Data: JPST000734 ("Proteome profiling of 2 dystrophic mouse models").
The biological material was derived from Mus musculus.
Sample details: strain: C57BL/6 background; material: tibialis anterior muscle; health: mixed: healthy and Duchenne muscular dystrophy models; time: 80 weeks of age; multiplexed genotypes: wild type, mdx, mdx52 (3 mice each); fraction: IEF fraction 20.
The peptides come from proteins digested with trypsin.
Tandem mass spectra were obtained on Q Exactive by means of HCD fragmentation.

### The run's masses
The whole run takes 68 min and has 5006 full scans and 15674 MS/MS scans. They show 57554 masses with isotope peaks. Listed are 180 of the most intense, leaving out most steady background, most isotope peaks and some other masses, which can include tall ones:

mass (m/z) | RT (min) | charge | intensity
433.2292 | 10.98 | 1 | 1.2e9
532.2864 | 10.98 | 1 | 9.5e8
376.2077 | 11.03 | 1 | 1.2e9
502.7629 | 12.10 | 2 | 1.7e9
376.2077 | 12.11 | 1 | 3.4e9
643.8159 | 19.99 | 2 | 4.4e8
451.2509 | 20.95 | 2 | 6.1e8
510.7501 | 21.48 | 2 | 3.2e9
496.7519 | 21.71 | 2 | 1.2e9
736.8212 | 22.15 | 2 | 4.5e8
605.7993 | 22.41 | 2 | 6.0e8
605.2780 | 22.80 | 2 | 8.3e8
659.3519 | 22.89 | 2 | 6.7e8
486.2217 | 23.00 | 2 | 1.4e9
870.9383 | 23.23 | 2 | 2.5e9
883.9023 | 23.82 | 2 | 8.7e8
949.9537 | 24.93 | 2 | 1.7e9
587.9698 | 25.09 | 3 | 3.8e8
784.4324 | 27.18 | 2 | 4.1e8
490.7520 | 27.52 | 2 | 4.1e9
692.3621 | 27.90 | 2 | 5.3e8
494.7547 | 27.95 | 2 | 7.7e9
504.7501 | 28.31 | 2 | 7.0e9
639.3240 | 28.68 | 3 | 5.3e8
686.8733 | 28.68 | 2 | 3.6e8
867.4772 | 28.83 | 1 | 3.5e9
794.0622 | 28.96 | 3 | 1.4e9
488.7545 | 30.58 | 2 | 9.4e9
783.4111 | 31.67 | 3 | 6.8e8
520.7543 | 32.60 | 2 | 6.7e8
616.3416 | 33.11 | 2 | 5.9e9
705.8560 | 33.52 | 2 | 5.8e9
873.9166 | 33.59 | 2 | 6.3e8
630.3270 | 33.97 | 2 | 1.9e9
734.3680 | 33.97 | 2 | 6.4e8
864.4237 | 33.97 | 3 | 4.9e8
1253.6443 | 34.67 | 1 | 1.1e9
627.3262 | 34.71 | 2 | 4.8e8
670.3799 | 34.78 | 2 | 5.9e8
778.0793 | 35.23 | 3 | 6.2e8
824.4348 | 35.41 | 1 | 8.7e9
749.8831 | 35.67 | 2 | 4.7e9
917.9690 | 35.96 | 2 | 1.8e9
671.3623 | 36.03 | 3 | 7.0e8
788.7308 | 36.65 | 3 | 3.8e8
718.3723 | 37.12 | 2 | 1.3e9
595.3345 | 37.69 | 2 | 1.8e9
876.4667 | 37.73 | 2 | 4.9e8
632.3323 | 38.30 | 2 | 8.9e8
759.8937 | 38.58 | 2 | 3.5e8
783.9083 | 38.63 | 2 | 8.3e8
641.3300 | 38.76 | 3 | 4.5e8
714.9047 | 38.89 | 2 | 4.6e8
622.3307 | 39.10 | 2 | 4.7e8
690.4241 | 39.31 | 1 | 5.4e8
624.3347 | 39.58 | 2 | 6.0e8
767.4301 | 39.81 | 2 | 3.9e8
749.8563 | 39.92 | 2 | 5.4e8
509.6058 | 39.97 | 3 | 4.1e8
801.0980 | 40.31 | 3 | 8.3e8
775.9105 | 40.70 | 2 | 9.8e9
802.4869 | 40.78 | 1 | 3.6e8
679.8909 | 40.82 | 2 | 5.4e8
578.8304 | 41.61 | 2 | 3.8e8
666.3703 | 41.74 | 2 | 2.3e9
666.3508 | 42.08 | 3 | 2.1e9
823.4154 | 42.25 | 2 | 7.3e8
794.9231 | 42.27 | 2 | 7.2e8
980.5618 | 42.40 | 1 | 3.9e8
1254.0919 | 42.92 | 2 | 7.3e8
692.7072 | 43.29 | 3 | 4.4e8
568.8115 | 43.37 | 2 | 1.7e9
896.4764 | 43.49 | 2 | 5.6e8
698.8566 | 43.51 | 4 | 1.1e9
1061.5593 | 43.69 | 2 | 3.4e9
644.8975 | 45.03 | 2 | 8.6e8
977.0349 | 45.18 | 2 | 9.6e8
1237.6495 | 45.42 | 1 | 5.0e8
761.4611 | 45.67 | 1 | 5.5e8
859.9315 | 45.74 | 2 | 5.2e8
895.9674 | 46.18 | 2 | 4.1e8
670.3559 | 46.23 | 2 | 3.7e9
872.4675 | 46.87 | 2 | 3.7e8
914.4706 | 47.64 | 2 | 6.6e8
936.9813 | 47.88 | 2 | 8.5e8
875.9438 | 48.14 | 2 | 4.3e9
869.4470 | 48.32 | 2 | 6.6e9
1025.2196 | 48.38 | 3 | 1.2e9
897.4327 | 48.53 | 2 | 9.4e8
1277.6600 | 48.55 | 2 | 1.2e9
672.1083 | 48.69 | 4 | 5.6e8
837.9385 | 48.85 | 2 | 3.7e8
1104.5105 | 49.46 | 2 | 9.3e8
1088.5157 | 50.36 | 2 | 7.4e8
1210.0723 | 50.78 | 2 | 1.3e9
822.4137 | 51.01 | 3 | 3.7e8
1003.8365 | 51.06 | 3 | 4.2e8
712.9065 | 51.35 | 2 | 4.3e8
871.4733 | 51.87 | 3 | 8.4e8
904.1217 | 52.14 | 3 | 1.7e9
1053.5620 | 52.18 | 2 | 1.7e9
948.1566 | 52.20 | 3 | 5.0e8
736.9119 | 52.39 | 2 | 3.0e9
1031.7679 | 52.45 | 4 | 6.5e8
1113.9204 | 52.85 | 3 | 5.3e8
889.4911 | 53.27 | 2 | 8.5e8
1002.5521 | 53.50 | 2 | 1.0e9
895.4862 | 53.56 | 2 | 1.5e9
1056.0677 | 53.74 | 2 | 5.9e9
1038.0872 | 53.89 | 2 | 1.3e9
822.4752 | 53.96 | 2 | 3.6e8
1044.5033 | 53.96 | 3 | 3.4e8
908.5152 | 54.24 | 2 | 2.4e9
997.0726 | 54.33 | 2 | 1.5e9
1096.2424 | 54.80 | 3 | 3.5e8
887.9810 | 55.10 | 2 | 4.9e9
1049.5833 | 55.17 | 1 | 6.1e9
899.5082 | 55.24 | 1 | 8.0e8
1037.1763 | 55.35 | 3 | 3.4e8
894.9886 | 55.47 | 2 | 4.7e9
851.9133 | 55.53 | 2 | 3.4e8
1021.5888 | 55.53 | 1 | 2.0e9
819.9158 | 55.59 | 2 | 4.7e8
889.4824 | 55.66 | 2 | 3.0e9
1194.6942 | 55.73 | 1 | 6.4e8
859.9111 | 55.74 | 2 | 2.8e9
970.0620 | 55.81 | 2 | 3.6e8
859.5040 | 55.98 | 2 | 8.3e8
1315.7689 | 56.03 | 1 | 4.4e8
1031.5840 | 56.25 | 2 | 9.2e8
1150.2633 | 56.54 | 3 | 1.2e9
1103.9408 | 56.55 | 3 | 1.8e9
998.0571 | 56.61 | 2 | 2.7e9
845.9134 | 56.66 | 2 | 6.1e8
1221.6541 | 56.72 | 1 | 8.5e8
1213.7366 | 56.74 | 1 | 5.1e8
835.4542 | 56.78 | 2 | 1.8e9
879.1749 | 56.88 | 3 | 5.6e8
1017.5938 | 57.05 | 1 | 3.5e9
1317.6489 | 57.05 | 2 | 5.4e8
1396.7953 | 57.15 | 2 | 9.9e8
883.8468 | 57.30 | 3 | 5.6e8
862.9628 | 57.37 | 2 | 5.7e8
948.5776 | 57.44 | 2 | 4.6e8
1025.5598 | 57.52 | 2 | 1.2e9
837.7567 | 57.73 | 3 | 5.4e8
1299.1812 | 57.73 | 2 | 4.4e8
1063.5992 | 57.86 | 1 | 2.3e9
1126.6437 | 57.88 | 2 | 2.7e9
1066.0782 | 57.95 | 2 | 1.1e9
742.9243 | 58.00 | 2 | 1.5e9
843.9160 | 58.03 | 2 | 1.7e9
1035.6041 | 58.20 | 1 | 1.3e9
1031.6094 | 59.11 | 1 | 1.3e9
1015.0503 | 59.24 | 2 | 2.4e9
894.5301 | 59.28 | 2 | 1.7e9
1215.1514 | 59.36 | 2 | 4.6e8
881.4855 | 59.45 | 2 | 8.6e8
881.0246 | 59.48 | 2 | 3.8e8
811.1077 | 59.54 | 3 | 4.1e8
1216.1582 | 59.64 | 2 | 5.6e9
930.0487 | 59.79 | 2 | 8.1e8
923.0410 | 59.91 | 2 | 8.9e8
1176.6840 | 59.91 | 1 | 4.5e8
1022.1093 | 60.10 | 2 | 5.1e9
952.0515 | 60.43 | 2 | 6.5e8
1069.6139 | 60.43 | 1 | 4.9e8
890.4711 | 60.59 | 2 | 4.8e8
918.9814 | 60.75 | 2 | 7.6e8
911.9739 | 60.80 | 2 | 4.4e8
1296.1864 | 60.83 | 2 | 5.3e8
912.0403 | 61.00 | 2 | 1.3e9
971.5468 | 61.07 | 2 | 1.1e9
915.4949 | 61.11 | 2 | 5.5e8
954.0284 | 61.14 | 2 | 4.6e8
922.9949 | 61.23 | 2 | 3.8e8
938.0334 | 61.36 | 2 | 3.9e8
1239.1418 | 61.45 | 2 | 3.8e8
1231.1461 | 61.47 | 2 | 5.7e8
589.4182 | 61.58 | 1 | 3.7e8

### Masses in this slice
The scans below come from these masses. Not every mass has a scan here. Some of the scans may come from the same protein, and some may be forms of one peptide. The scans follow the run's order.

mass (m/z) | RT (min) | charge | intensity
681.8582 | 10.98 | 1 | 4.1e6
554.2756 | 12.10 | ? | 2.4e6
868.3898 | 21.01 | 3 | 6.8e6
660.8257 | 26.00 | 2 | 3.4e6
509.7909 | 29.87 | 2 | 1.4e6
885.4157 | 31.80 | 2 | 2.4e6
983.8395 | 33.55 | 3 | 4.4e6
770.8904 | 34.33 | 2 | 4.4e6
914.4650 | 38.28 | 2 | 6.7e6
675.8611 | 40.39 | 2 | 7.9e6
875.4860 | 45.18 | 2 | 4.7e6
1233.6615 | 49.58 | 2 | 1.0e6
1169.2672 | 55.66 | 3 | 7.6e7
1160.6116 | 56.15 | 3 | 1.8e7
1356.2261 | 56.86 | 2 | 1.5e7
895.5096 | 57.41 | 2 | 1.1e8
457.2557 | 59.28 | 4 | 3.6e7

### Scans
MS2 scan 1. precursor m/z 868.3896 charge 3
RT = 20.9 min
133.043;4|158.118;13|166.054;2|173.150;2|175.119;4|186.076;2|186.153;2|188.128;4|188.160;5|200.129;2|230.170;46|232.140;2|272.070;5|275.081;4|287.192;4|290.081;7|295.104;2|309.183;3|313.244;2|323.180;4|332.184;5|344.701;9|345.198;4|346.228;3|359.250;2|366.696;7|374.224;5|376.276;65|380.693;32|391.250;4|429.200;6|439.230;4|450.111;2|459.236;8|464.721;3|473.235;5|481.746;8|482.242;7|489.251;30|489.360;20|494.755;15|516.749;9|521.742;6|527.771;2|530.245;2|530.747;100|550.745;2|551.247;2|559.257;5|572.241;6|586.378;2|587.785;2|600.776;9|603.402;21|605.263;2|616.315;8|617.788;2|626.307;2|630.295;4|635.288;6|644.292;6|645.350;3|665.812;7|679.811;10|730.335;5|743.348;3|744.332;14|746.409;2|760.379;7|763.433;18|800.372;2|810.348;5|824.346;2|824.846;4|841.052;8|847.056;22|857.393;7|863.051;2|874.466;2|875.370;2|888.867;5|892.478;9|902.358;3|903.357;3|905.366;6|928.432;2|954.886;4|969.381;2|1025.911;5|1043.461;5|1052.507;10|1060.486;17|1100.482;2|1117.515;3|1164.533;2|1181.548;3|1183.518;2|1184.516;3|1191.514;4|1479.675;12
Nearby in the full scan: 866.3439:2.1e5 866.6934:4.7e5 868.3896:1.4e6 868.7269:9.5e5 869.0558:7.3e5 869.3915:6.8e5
Matched peaks:
mz,ion
376.28,y1 +K(+229.16)
489.36,y2 +I
603.40,y3 +N
763.43,y4 +C(+57.02)
892.48,y5 +E
1052.51,y6 +C(+57.02)
1181.55,y7 +E
287.19,b1 +(+229.16)-G
374.22,b2 +S
489.25,b3 +D
645.35,b4 +R
323.18,b4 2+
760.38,b5 +D
380.69,b5 2+
473.24,b8 2+ +GGA
1060.49,b9 +D
530.75,b9 2+
1117.52,b10 +G
559.26,b10 2+
359.25,y1-NH3
586.38,y3-NH3
746.41,y4-NH3
874.47,y5-H2O
1164.53,y7-NH3
617.79,y8-H2O 2+
1479.68,y11-CH4SO
743.35,b5-NH3
800.37,b6-NH3
857.39,b7-NH3
429.20,b7-NH3 2+
928.43,b8-NH3
464.72,b8-NH3 2+
1043.46,b9-NH3
521.74,b9-H2O 2+
1100.48,b10-NH3
550.75,b10-NH3 2+
346.23,a2
847.06,precursor-CH4SO 3+
272.07,internal-EC(+57.02)-H2O
275.08,internal-C(+57.02)N
290.08,internal-EC(+57.02)
450.11,internal-C(+57.02)EC(+57.02)
133.04,imm C(cam)
230.17,intact tag
551.25,b10-NH3 2+ isotope
Best match: (+229.16)-GSDRDGGADGM(+15.99)SAEC(+57.02)EC(+57.02)NIK(+229.16)
Estimated confidence: 0.99

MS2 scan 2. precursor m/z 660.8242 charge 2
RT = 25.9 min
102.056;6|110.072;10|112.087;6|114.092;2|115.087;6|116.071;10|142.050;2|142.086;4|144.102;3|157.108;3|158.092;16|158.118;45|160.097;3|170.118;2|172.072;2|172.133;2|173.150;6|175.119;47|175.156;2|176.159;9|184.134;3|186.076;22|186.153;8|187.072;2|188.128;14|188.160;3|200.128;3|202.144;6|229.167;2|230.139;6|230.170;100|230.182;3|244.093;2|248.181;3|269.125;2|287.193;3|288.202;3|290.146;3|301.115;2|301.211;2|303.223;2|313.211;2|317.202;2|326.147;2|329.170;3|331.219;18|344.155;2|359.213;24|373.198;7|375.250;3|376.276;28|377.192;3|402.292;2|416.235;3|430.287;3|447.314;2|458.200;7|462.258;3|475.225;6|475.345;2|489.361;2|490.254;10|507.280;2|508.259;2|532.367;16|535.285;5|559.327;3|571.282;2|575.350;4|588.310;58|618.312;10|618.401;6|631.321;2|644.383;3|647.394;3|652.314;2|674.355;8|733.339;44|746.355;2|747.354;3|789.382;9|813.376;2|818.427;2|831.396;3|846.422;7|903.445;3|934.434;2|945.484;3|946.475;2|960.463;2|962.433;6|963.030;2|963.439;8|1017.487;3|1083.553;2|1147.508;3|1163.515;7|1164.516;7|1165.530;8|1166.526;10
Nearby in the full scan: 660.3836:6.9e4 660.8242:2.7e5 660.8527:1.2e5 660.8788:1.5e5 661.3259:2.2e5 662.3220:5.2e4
Matched peaks:
mz,ion
175.12,y1 +R
475.23,y5
588.31,y6 +L
831.40,y8 +QD
962.43,y9 +M
359.21,b1 +(+229.16)-E
490.25,b2 +M
618.31,b3 +Q
733.34,b4 +D
846.42,b5 +L
903.45,b6 +G
960.46,b7 +G
1017.49,b8 +G
157.11,y1-H2O
158.09,y1-NH3
344.16,y3-NH3
458.20,y5-NH3
571.28,y6-NH3
331.22,a1
462.26,a2
818.43,a5
652.31,precursor-NH3 2+
172.07,internal-GGG
244.09,internal-GGE
301.12,internal-GGGE
102.06,imm E
112.09,imm R-NH3
230.17,intact tag
Best match: (+229.16)-EMQDLGGGER
Estimated confidence: 0.99

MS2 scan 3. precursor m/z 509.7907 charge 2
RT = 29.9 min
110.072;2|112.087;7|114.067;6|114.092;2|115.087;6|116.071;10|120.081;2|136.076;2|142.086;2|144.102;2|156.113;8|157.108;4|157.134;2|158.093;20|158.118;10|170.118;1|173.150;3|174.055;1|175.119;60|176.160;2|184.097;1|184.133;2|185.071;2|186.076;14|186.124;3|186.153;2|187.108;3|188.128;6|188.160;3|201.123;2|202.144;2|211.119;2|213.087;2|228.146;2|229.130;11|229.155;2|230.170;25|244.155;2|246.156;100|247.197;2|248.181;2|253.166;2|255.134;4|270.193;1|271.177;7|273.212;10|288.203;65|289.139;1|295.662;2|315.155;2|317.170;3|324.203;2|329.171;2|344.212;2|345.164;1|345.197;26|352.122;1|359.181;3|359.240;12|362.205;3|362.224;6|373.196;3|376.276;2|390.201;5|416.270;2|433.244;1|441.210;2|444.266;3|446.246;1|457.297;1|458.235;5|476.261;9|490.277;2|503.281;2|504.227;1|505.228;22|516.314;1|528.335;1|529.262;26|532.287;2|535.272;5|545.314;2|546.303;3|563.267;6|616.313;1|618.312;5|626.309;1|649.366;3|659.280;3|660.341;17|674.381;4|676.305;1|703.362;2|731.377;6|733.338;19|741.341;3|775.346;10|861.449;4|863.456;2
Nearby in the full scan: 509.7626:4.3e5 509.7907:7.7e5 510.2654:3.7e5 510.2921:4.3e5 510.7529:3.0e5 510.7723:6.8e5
Matched peaks:
mz,ion
175.12,y1 +R
288.20,y2 +I
359.24,y3 +A
674.38,y6 +VTD
345.20,b1 +(+229.16)-D
444.27,b2 +V
545.31,b3 +T
660.34,b4 +D
731.38,b5 +A
157.11,y1-H2O
158.09,y1-NH3
270.19,y2-H2O
271.18,y2-NH3
416.27,a2
112.09,imm R-NH3
230.17,intact tag
Best match: (+229.16)-DVTDAIR
Estimated confidence: 0.98

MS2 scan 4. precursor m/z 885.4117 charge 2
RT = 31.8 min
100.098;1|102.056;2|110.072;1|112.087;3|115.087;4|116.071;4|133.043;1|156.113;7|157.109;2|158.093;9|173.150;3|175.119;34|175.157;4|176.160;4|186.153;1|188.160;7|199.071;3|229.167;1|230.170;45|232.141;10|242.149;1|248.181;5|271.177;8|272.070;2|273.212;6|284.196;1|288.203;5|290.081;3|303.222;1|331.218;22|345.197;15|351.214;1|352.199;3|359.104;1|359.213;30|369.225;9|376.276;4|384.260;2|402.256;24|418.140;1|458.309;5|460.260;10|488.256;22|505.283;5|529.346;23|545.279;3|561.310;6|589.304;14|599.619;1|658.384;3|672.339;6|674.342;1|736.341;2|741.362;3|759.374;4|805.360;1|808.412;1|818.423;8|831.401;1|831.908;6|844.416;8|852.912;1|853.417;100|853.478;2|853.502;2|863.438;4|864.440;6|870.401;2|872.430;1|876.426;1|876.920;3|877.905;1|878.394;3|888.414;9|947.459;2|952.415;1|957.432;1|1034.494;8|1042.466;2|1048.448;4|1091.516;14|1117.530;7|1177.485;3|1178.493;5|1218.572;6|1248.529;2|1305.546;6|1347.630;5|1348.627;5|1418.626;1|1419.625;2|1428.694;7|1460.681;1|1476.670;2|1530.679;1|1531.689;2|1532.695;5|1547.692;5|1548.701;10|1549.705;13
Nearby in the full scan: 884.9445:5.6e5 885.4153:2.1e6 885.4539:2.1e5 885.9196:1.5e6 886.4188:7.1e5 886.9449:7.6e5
Matched peaks:
mz,ion
175.12,y1 +R
288.20,y2 +L
458.31,y4 +GI
529.35,y5 +A
658.38,y6 +E
818.42,y7 +C(+57.02)
947.46,y8 +E
1034.49,y9 +S
359.21,b1 +(+229.16)-E
488.26,b2 +E
589.30,b3 +T
736.34,b4 +M(+15.99)
952.42,b6 +SE
157.11,y1-H2O
158.09,y1-NH3
271.18,y2-NH3
384.26,y3-NH3
1117.53,y10-CH4SO
1218.57,y11-CH4SO
1347.63,y12-CH4SO
672.34,b4-CH4SO
759.37,b5-CH4SO
805.36,b5-H2O
888.41,b6-CH4SO
1048.45,b7-CH4SO
1177.49,b8-CH4SO
1248.53,b9-CH4SO
1305.55,b10-CH4SO
1418.63,b11-CH4SO
331.22,a1
460.26,a2
561.31,a3
853.42,precursor-CH4SO 2+
242.15,internal-AGI
284.20,internal-GIL
418.14,internal-C(+57.02)EAG
102.06,imm E
112.09,imm R-NH3
133.04,imm C(cam)
230.17,intact tag
1178.49,b8-CH4SO isotope
1348.63,y12-CH4SO isotope
1419.63,b11-CH4SO isotope
Best match: (+229.16)-EETM(+15.99)SEC(+57.02)EAGILR
Estimated confidence: 0.90

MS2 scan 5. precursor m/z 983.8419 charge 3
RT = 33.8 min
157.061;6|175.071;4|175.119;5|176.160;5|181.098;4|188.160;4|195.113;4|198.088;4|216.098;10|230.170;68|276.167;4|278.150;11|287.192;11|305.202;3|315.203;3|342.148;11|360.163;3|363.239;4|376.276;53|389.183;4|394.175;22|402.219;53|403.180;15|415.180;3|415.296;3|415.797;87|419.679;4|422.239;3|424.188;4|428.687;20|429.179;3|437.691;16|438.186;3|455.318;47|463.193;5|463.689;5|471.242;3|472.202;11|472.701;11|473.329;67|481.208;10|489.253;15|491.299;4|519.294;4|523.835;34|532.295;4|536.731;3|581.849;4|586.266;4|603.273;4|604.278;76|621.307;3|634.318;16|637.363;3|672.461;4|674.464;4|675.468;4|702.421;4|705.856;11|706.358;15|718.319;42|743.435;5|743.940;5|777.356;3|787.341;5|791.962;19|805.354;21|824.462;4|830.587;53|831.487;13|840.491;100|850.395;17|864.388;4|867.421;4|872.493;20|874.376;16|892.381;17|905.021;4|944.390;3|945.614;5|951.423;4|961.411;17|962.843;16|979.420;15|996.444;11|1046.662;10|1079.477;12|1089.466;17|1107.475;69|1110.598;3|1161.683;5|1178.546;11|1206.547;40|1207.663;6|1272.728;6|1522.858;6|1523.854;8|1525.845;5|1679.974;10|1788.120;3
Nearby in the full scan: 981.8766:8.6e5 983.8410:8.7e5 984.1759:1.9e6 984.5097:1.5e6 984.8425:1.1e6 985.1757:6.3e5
Matched peaks:
mz,ion
376.28,y1 +K(+229.16)
473.33,y2 +P
830.59,y3 +K(+229.16)
415.80,y3 2+
945.61,y4 +D
1046.66,y5 +T
523.84,y5 2+
1161.68,y6 +D
872.49,y11 2+
287.19,b1 +(+229.16)-G
402.22,b2 +D
489.25,b3 +S
604.28,b4 +D
718.32,b5 +N
805.35,b6 +S
892.38,b7 +S
979.42,b8 +S
1107.48,b9 +Q
1206.55,b10 +V
455.32,y2-H2O
1272.73,y7-NH3
1679.97,y11-CH4SO
840.49,y11-CH4SO 2+
471.24,b3-H2O
586.27,b4-H2O
787.34,b6-H2O
874.38,b7-H2O
961.41,b8-H2O
1089.47,b9-H2O
777.36,a6
864.39,a7
951.42,a8
1079.48,a9
1178.55,a10
157.06,internal-SS-H2O
175.07,internal-SS
195.11,internal-PP
198.09,internal-SQ-H2O
216.10,internal-SQ
342.15,internal-PPM(+15.99)
389.18,internal-M(+15.99)LQ
422.24,internal-QVPP
230.17,intact tag
Best match: (+229.16)-GDSDNSSSQVPPM(+15.99)LQDTDK(+229.16)PK(+229.16)
Estimated confidence: 0.99

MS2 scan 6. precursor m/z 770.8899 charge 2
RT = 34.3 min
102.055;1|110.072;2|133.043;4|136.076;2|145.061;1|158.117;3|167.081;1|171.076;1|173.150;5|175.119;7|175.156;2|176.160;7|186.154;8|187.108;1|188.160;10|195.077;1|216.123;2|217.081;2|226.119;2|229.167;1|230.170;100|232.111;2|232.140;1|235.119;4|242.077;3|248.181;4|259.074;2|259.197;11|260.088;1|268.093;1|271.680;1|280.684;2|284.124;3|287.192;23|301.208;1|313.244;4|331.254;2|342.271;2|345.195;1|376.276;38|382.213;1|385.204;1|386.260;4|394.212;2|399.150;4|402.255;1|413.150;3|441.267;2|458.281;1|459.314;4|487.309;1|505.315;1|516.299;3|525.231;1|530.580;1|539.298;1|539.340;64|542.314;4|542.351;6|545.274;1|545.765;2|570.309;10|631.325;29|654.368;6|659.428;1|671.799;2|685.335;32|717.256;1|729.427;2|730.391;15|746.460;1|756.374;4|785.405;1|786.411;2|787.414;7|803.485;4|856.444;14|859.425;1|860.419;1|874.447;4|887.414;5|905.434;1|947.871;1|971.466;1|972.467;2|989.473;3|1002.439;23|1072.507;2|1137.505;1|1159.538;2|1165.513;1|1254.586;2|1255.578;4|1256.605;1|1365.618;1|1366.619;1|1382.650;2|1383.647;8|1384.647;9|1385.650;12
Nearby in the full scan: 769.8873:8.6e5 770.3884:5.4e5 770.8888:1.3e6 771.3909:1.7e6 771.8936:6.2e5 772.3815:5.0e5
Matched peaks:
mz,ion
376.28,y1 +K(+229.16)
539.34,y2 +Y
654.37,y3 +D
785.41,y4 +M
856.44,y5 +A
971.47,y6 +D
1254.59,y9 +PGE
287.19,b1 +(+229.16)-G
441.27,b3 +PG
570.31,b4 +E
685.34,b5 +D
756.37,b6 +A
887.41,b7 +M
1002.44,b8 +D
1165.51,b9 +Y
259.20,a1
542.31,a4
1137.51,a9
284.12,internal-PGE
399.15,internal-PGED
102.06,imm E
136.08,imm Y
230.17,intact tag
Best match: (+229.16)-GPGEDAMDYK(+229.16)
Estimated confidence: 0.99

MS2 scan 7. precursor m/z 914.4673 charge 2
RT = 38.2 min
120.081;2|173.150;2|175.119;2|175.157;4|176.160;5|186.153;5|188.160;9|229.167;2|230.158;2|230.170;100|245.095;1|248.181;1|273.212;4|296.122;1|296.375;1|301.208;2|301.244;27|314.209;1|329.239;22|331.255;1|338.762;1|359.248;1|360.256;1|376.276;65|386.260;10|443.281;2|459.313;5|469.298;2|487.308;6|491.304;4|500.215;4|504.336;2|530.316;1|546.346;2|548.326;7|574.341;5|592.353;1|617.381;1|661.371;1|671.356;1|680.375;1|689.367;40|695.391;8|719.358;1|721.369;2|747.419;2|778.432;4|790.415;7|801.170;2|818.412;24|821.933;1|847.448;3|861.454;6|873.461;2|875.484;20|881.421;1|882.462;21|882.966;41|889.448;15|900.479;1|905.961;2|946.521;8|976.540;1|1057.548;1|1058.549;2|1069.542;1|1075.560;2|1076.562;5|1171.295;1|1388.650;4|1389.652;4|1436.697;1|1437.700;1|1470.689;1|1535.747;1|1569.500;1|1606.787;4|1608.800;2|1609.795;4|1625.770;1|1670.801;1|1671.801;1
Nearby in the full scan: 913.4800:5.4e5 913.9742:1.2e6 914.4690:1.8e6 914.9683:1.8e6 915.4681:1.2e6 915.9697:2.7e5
Matched peaks:
mz,ion
376.28,y1 +K(+229.16)
491.30,y2 +D
548.33,y3 +G
695.39,y4 +F
329.24,b1 +(+229.16)-V
386.26,b2 +G
487.31,b3 +T
574.34,b4 +S
689.37,b5 +D
818.41,b6 +E
889.45,b7 +A
359.25,y1-NH3
530.32,y3-H2O
778.43,y5-CH4SO
875.48,y6-CH4SO
946.52,y7-CH4SO
1075.56,y8-CH4SO
469.30,b3-H2O
671.36,b5-H2O
1069.54,b9-CH4SO
1388.65,b12-CH4SO
301.24,a1
459.31,a3
546.35,a4
661.37,a5
790.42,a6
861.45,a7
882.46,precursor-CH4SO 2+
245.10,internal-PM(+15.99)
120.08,imm F
230.17,intact tag
882.97,precursor-CH4SO 2+ isotope
1389.65,b12-CH4SO isotope
Best match: (+229.16)-VGTSDEAPM(+15.99)FGDK(+229.16)
Estimated confidence: 0.99

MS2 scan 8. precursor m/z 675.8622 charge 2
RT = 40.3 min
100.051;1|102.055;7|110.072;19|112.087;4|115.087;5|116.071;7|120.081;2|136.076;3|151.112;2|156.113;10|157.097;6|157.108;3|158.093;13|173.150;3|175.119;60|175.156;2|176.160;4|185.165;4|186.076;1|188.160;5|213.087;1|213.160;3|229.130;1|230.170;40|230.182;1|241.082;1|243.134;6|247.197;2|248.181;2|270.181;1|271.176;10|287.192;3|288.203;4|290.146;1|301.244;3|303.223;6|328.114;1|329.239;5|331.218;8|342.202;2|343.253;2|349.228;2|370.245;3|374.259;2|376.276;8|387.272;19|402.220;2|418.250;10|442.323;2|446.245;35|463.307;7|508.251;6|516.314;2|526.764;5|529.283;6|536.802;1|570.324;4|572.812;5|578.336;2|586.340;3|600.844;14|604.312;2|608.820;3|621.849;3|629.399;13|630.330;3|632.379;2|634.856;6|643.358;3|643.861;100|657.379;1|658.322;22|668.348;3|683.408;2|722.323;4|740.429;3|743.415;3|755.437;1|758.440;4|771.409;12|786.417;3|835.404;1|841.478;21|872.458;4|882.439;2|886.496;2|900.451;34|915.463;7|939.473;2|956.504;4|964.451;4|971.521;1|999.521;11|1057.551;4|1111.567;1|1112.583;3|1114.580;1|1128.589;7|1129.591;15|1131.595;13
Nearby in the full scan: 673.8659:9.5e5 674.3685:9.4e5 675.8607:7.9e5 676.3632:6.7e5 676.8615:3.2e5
Matched peaks:
mz,ion
175.12,y1 +R
288.20,y2 +L
387.27,y3 +V
516.31,y4 +E
629.40,y5 +L
758.44,y6 +E
331.22,b1 +(+229.16)-T
446.25,b2 +D
722.32,b4 +M(+15.99)E
835.40,b5 +L
964.45,b6 +E
157.11,y1-H2O
158.09,y1-NH3
271.18,y2-NH3
370.25,y3-NH3
740.43,y6-H2O
841.48,y7-CH4SO
956.50,y8-CH4SO
529.28,b3-CH4SO
658.32,b4-CH4SO
771.41,b5-CH4SO
900.45,b6-CH4SO
999.52,b7-CH4SO
303.22,a1
418.25,a2
643.86,precursor-CH4SO 2+
342.20,internal-LEV
102.06,imm E
112.09,imm R-NH3
230.17,intact tag
Best match: (+229.16)-TDM(+15.99)ELEVLR
Estimated confidence: 0.99

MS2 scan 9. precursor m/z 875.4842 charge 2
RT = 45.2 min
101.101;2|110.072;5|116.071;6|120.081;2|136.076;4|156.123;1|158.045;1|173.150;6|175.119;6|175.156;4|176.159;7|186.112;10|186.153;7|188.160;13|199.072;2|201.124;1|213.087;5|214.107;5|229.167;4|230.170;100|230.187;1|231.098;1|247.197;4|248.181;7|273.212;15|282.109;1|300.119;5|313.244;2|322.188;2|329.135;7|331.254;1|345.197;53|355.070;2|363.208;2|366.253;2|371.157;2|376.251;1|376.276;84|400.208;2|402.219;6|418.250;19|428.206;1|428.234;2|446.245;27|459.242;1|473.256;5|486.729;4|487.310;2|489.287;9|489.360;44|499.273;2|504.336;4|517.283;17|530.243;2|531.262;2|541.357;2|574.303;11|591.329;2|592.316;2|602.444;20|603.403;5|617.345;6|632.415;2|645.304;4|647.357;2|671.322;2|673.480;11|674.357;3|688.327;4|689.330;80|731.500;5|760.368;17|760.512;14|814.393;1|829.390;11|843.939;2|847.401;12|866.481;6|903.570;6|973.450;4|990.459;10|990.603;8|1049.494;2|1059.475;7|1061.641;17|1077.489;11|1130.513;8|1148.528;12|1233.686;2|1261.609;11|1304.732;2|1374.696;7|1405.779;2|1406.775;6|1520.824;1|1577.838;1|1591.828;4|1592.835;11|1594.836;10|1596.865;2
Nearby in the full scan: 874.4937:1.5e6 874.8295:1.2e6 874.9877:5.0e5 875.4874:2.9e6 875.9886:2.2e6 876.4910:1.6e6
Matched peaks:
mz,ion
376.28,y1 +K(+229.16)
489.36,y2 +L
602.44,y3 +L
673.48,y4 +A
760.51,y5 +S
903.57,y6 +E(+14.02)
990.60,y7 +S
1061.64,y8 +A
1233.69,y10 +GD
617.35,y10 2+
1304.73,y11 +A
1405.78,y12 +T
345.20,b1 +(+229.16)-D
446.25,b2 +T
517.28,b3 +A
574.30,b4 +G
689.33,b5 +D
760.37,b6 +A
847.40,b7 +S
990.46,b8 +E(+14.02)
1077.49,b9 +S
1148.53,b10 +A
1261.61,b11 +L
1374.70,b12 +L
428.23,b2-H2O
499.27,b3-H2O
671.32,b5-H2O
829.39,b7-H2O
1059.48,b9-H2O
1130.51,b10-H2O
418.25,a2
489.29,a3
1049.49,a9
866.48,precursor-H2O 2+
213.09,internal-SE(+14.02)-H2O
231.10,internal-SE(+14.02)
230.17,intact tag
Best match: (+229.16)-DTAGDASE(+14.02)SALLK(+229.16)
Estimated confidence: 0.90

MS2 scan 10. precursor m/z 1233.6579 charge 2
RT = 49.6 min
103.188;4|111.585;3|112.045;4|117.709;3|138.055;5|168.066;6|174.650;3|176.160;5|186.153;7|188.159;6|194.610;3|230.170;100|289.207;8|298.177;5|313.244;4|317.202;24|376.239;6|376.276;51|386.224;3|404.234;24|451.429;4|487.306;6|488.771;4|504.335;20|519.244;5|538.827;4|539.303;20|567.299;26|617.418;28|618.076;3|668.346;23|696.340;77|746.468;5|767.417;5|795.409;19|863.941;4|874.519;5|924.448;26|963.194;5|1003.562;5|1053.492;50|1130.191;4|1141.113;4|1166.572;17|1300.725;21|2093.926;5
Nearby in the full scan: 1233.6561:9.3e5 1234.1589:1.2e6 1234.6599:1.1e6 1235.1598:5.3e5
Matched peaks:
mz,ion
376.28,y1 +K(+229.16)
504.34,y2 +Q
617.42,y3 +L
874.52,y5 +QE
1003.56,y6 +E
1300.73,y9 +PVT
317.20,b1 +(+229.16)-S
404.23,b2 +S
567.30,b3 +Y
696.34,b4 +E
795.41,b5 +V
924.45,b6 +E
1053.49,b7 +E
1166.57,b8 +L
487.31,y2-NH3
386.22,b2-H2O
289.21,a1
376.24,a2
539.30,a3
668.35,a4
767.42,a5
298.18,internal-PVT
230.17,intact tag
Best match: (+229.16)-SSYEVEELPVTEQELQK(+229.16)
Estimated confidence: 0.99

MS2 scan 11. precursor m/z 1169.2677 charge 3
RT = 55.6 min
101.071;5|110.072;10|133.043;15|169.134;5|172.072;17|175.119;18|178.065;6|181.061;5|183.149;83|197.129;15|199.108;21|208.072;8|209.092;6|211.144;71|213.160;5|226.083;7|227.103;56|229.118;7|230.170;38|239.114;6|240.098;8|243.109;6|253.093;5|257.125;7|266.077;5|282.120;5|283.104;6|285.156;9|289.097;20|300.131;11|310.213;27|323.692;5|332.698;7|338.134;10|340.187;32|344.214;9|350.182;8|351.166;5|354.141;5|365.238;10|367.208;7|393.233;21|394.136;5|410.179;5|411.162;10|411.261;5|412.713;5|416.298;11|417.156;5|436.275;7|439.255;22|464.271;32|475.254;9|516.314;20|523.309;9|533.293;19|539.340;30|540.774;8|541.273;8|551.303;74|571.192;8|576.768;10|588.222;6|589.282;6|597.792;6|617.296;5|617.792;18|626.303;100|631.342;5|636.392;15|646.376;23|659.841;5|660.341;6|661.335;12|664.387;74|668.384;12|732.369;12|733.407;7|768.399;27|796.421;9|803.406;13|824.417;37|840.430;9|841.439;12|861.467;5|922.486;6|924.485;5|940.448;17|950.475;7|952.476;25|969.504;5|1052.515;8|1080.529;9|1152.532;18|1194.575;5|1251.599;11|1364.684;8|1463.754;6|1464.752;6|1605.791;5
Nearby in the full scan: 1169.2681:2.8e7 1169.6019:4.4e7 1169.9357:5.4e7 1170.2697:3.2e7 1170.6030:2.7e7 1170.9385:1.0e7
Matched peaks:
mz,ion
175.12,y1 +R
516.31,y3 +LK(+100.02)
631.34,y4 +D
768.40,y5 +H
940.45,y7 +GD
1152.53,y9 +PD
576.77,y9 2+
393.23,b1 +(+229.16)-Y
464.27,b2 +A
551.30,b3 +S
664.39,b4 +I
824.42,b5 +C(+57.02)
952.48,b6 +Q
1080.53,b7 +Q
1194.58,b8 +N
1251.60,b9 +G
1364.68,b10 +I
1463.75,b11 +V
533.29,b3-H2O
646.38,b4-H2O
365.24,a1
436.28,a2
523.31,a3
636.39,a4
796.42,a5
924.49,a6
285.16,internal-NGI
300.13,internal-QNG
310.21,internal-IVP
340.19,internal-PEI
417.16,internal-C(+57.02)QQ
439.26,internal-PIVE
101.07,imm Q
110.07,imm H
133.04,imm C(cam)
230.17,intact tag
1464.75,b11 isotope
Best match: (+229.16)-YASIC(+57.02)QQNGIVPIVEPEILPDGDHDLK(+100.02)R
Estimated confidence: 0.90

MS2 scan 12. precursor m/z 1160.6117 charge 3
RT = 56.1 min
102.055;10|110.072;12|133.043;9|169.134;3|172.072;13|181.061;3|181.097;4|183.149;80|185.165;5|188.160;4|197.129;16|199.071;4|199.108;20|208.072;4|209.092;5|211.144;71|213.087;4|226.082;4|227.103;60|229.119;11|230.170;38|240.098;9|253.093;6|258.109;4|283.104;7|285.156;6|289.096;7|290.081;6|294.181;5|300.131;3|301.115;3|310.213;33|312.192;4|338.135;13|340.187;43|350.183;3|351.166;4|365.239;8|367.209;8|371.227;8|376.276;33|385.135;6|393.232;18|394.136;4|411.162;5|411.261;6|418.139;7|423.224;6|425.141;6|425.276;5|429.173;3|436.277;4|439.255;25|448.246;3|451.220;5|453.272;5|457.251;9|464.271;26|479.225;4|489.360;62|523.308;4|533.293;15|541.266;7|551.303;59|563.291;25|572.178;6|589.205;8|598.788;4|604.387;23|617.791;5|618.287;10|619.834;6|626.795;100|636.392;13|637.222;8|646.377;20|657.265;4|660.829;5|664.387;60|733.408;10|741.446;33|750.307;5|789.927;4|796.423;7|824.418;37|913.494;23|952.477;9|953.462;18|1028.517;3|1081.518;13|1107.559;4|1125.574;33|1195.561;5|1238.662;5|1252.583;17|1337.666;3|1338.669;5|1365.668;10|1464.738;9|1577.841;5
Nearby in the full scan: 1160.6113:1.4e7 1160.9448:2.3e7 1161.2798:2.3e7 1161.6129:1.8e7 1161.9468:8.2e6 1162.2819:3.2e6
Against scan 11, the neutral mass is about 25.97 Da lighter. The peaks in common include scan 11's b1, b2, b3, b4 and b5.
Matched peaks:
mz,ion
376.28,y1 +K(+229.16)
489.36,y2 +L
604.39,y3 +D
741.45,y4 +H
371.23,y4 2+
913.49,y6 +GD
457.25,y6 2+
1028.52,y7 +D
1125.57,y8 +P
563.29,y8 2+
1238.66,y9 +L
619.83,y9 2+
1577.84,y12 +PEI
393.23,b1 +(+229.16)-Y
464.27,b2 +A
551.30,b3 +S
664.39,b4 +I
824.42,b5 +C(+57.02)
953.46,b6 +Q(+0.98)
1081.52,b7 +Q
1195.56,b8 +N
1252.58,b9 +G
1365.67,b10 +I
1464.74,b11 +V
294.18,y3-NH3 2+
448.25,y6-H2O 2+
1107.56,y8-H2O
533.29,b3-H2O
646.38,b4-H2O
365.24,a1
436.28,a2
523.31,a3
636.39,a4
796.42,a5
1337.67,a10
169.13,internal-VP-CO
172.07,internal-NG
183.15,internal-PI-CO
197.13,internal-VP
199.11,internal-EP-CO
209.09,internal-EP-H2O
211.14,internal-PI
213.09,internal-PD
227.10,internal-EP
229.12,internal-VE
253.09,internal-DH
258.11,internal-Q(+0.98)Q
285.16,internal-NGI
290.08,internal-C(+57.02)Q(+0.98)
300.13,internal-QNG
310.21,internal-IVP
340.19,internal-PEI
385.14,internal-PDGD
418.14,internal-C(+57.02)Q(+0.98)Q
425.14,internal-DGDH
429.17,internal-Q(+0.98)QNG
439.26,internal-PIVE
453.27,internal-PEIL
637.22,internal-PDGDHD
102.06,imm E
110.07,imm H
133.04,imm C(cam)
230.17,intact tag
1338.67,a10 isotope
Best match: (+229.16)-YASIC(+57.02)Q(+0.98)QNGIVPIVEPEILPDGDHDLK(+229.16)
Estimated confidence: 0.70
Other candidates: (+229.16)-YASIC(+57.02)QQ(+0.98)NGIVPIVEPEILPDGDHDLK(+229.16) (confidence 0.30)

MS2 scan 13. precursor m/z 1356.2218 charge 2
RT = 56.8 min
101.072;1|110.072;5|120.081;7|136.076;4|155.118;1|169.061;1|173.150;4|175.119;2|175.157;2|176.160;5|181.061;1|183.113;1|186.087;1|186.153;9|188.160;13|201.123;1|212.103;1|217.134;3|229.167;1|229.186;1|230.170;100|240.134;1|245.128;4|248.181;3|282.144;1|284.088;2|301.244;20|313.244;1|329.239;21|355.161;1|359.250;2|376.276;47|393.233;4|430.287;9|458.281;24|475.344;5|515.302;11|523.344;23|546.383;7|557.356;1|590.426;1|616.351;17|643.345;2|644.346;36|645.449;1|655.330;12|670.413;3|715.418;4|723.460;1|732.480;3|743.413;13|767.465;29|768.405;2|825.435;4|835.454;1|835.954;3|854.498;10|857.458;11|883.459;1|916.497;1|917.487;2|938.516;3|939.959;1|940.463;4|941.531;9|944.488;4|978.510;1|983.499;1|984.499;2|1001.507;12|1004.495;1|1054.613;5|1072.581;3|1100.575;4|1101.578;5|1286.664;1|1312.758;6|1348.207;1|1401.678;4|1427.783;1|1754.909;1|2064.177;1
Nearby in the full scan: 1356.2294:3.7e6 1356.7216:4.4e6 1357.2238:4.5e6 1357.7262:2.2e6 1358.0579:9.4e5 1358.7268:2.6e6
Matched peaks:
mz,ion
376.28,y1 +K(+229.16)
523.34,y2 +F
670.41,y3 +F
767.47,y4 +P
854.50,y5 +S
941.53,y6 +S
1054.61,y7 +L
329.24,b1 +(+229.16)-V
458.28,b2 +E
515.30,b3 +G
644.35,b4 +E
743.41,b5 +V
857.46,b6 +N
944.49,b7 +S
1001.51,b8 +G
1100.58,b9 +V
359.25,y1-NH3
983.50,b8-H2O
301.24,a1
430.29,a2
616.35,a4
715.42,a5
916.50,a7
1072.58,a9
183.11,internal-SL-H2O
186.09,internal-GQ
201.12,internal-SL
217.13,internal-PF-CO
245.13,internal-PF
101.07,imm Q
120.08,imm F
230.17,intact tag
1101.58,b9 isotope
Best match: (+229.16)-VEGEVNSGVGQDGSLLSSPFFK(+229.16)
Estimated confidence: 0.99

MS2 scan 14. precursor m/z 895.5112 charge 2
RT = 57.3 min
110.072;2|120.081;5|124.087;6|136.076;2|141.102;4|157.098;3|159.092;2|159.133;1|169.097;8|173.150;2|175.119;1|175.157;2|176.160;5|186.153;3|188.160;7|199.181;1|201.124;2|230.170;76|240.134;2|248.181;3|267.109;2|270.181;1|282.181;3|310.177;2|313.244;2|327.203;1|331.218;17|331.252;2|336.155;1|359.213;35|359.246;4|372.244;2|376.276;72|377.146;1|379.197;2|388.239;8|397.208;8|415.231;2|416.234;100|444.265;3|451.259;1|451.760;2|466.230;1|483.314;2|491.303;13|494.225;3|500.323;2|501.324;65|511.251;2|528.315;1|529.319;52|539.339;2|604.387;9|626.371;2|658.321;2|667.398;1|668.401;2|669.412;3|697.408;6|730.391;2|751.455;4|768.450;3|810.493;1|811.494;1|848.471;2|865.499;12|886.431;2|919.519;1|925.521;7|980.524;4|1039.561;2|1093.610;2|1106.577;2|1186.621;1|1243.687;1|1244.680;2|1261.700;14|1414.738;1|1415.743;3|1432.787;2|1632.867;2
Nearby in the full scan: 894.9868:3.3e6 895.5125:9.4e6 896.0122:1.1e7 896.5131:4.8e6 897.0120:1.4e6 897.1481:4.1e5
Matched peaks:
mz,ion
376.28,y1 +K(+229.16)
491.30,y2 +D
604.39,y3 +L
751.46,y4 +F
865.50,y5 +N
980.52,y6 +D
1093.61,y7 +L
1261.70,y9 +PA
359.21,b1 +(+229.16)-E
416.23,b2 +G
529.32,b3 +I
626.37,b4 +P
697.41,b5 +A
810.49,b6 +L
925.52,b7 +D
1039.56,b8 +N
1186.62,b9 +F
1414.74,b11 +LD
359.25,y1-NH3
848.47,y5-NH3
1243.69,y9-H2O
1244.68,y9-NH3
331.22,a1
388.24,a2
501.32,a3
669.41,a5
141.10,internal-PA-CO
169.10,internal-PA
282.18,internal-IPA
377.15,internal-DNF
397.21,internal-PALD
511.25,internal-PALDN
658.32,internal-PALDNF
120.08,imm F
230.17,intact tag
Best match: (+229.16)-EGIPALDNFLDK(+229.16)
Estimated confidence: 0.99

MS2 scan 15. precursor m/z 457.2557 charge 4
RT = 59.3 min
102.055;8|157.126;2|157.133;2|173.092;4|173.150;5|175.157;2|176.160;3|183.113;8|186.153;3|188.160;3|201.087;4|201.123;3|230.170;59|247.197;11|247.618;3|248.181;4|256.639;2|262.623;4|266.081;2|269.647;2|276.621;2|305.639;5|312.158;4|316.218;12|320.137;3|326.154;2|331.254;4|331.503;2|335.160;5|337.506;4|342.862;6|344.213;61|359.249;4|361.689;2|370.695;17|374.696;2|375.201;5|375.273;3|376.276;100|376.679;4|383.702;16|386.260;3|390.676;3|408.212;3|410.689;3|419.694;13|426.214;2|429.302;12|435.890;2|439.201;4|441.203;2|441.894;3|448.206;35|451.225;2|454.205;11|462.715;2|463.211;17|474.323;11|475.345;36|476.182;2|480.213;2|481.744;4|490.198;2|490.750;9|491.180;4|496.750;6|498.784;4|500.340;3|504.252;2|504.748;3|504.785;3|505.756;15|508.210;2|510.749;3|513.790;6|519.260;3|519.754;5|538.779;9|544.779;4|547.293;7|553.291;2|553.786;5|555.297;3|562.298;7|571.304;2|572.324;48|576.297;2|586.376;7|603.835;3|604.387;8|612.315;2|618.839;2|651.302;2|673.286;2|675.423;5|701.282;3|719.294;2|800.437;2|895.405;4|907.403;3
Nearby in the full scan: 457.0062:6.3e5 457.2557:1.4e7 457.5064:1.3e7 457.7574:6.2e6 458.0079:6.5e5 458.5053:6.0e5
Matched peaks: none
Best match: no peptide assigned

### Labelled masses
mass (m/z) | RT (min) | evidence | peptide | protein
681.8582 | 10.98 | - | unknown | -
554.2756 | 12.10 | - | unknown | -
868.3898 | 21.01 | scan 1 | (+229.16)-GSDRDGGADGM(+15.99)SAEC(+57.02)EC(+57.02)NIK(+229.16) | DSG1 of Homo sapiens, a contaminant
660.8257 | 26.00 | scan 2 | (+229.16)-EMQDLGGGER | DSG1 of Homo sapiens (or a close relative), a contaminant
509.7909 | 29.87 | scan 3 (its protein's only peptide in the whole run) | (+229.16)-DVTDAIR | Nt5dc2 (rests on one peptide)
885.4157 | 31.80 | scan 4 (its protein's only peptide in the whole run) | (+229.16)-EETM(+15.99)SEC(+57.02)EAGILR | C7 (rests on one peptide)
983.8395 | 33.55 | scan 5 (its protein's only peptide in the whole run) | (+229.16)-GDSDNSSSQVPPM(+15.99)LQDTDK(+229.16)PK(+229.16) | Mtdh (rests on one peptide)
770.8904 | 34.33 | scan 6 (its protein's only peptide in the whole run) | (+229.16)-GPGEDAMDYK(+229.16) | Akt2 (rests on one peptide)
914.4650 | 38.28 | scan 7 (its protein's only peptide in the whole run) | (+229.16)-VGTSDEAPM(+15.99)FGDK(+229.16) | Fkbp5 (rests on one peptide)
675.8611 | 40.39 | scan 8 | (+229.16)-TDM(+15.99)ELEVLR | Pepd
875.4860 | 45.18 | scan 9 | (+229.16)-DTAGDASE(+14.02)SALLK(+229.16) | Atp1a2
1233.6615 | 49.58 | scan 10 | (+229.16)-SSYEVEELPVTEQELQK(+229.16) | Vps13d
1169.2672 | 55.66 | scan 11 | (+229.16)-YASIC(+57.02)QQNGIVPIVEPEILPDGDHDLK(+100.02)R | Aldoa (or a close relative)
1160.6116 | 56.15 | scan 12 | (+229.16)-YASIC(+57.02)Q(+0.98)QNGIVPIVEPEILPDGDHDLK(+229.16) (site uncertain) | Aldoa (or a close relative)
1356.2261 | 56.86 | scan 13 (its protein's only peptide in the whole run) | (+229.16)-VEGEVNSGVGQDGSLLSSPFFK(+229.16) | Predicted gene, 58354 (A0AAQ4VMW9) (rests on one peptide)
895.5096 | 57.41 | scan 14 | (+229.16)-EGIPALDNFLDK(+229.16) | Eef2
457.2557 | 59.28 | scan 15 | unknown | -

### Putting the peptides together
- Scans 1 and 2: 2 peptides of Desmoglein-1 (DSG1, Q02413, Homo sapiens), a common contaminant. These scans cover residues 239-258 and 641-650 of its 1049 residues. 1 of the peptides could also come from a close relative.
- Scans 11 and 12: 2 peptides of Fructose-bisphosphate aldolase A (Aldoa, P05064). These scans cover residues 174-201 of its 364 residues. Each could also come from a close relative.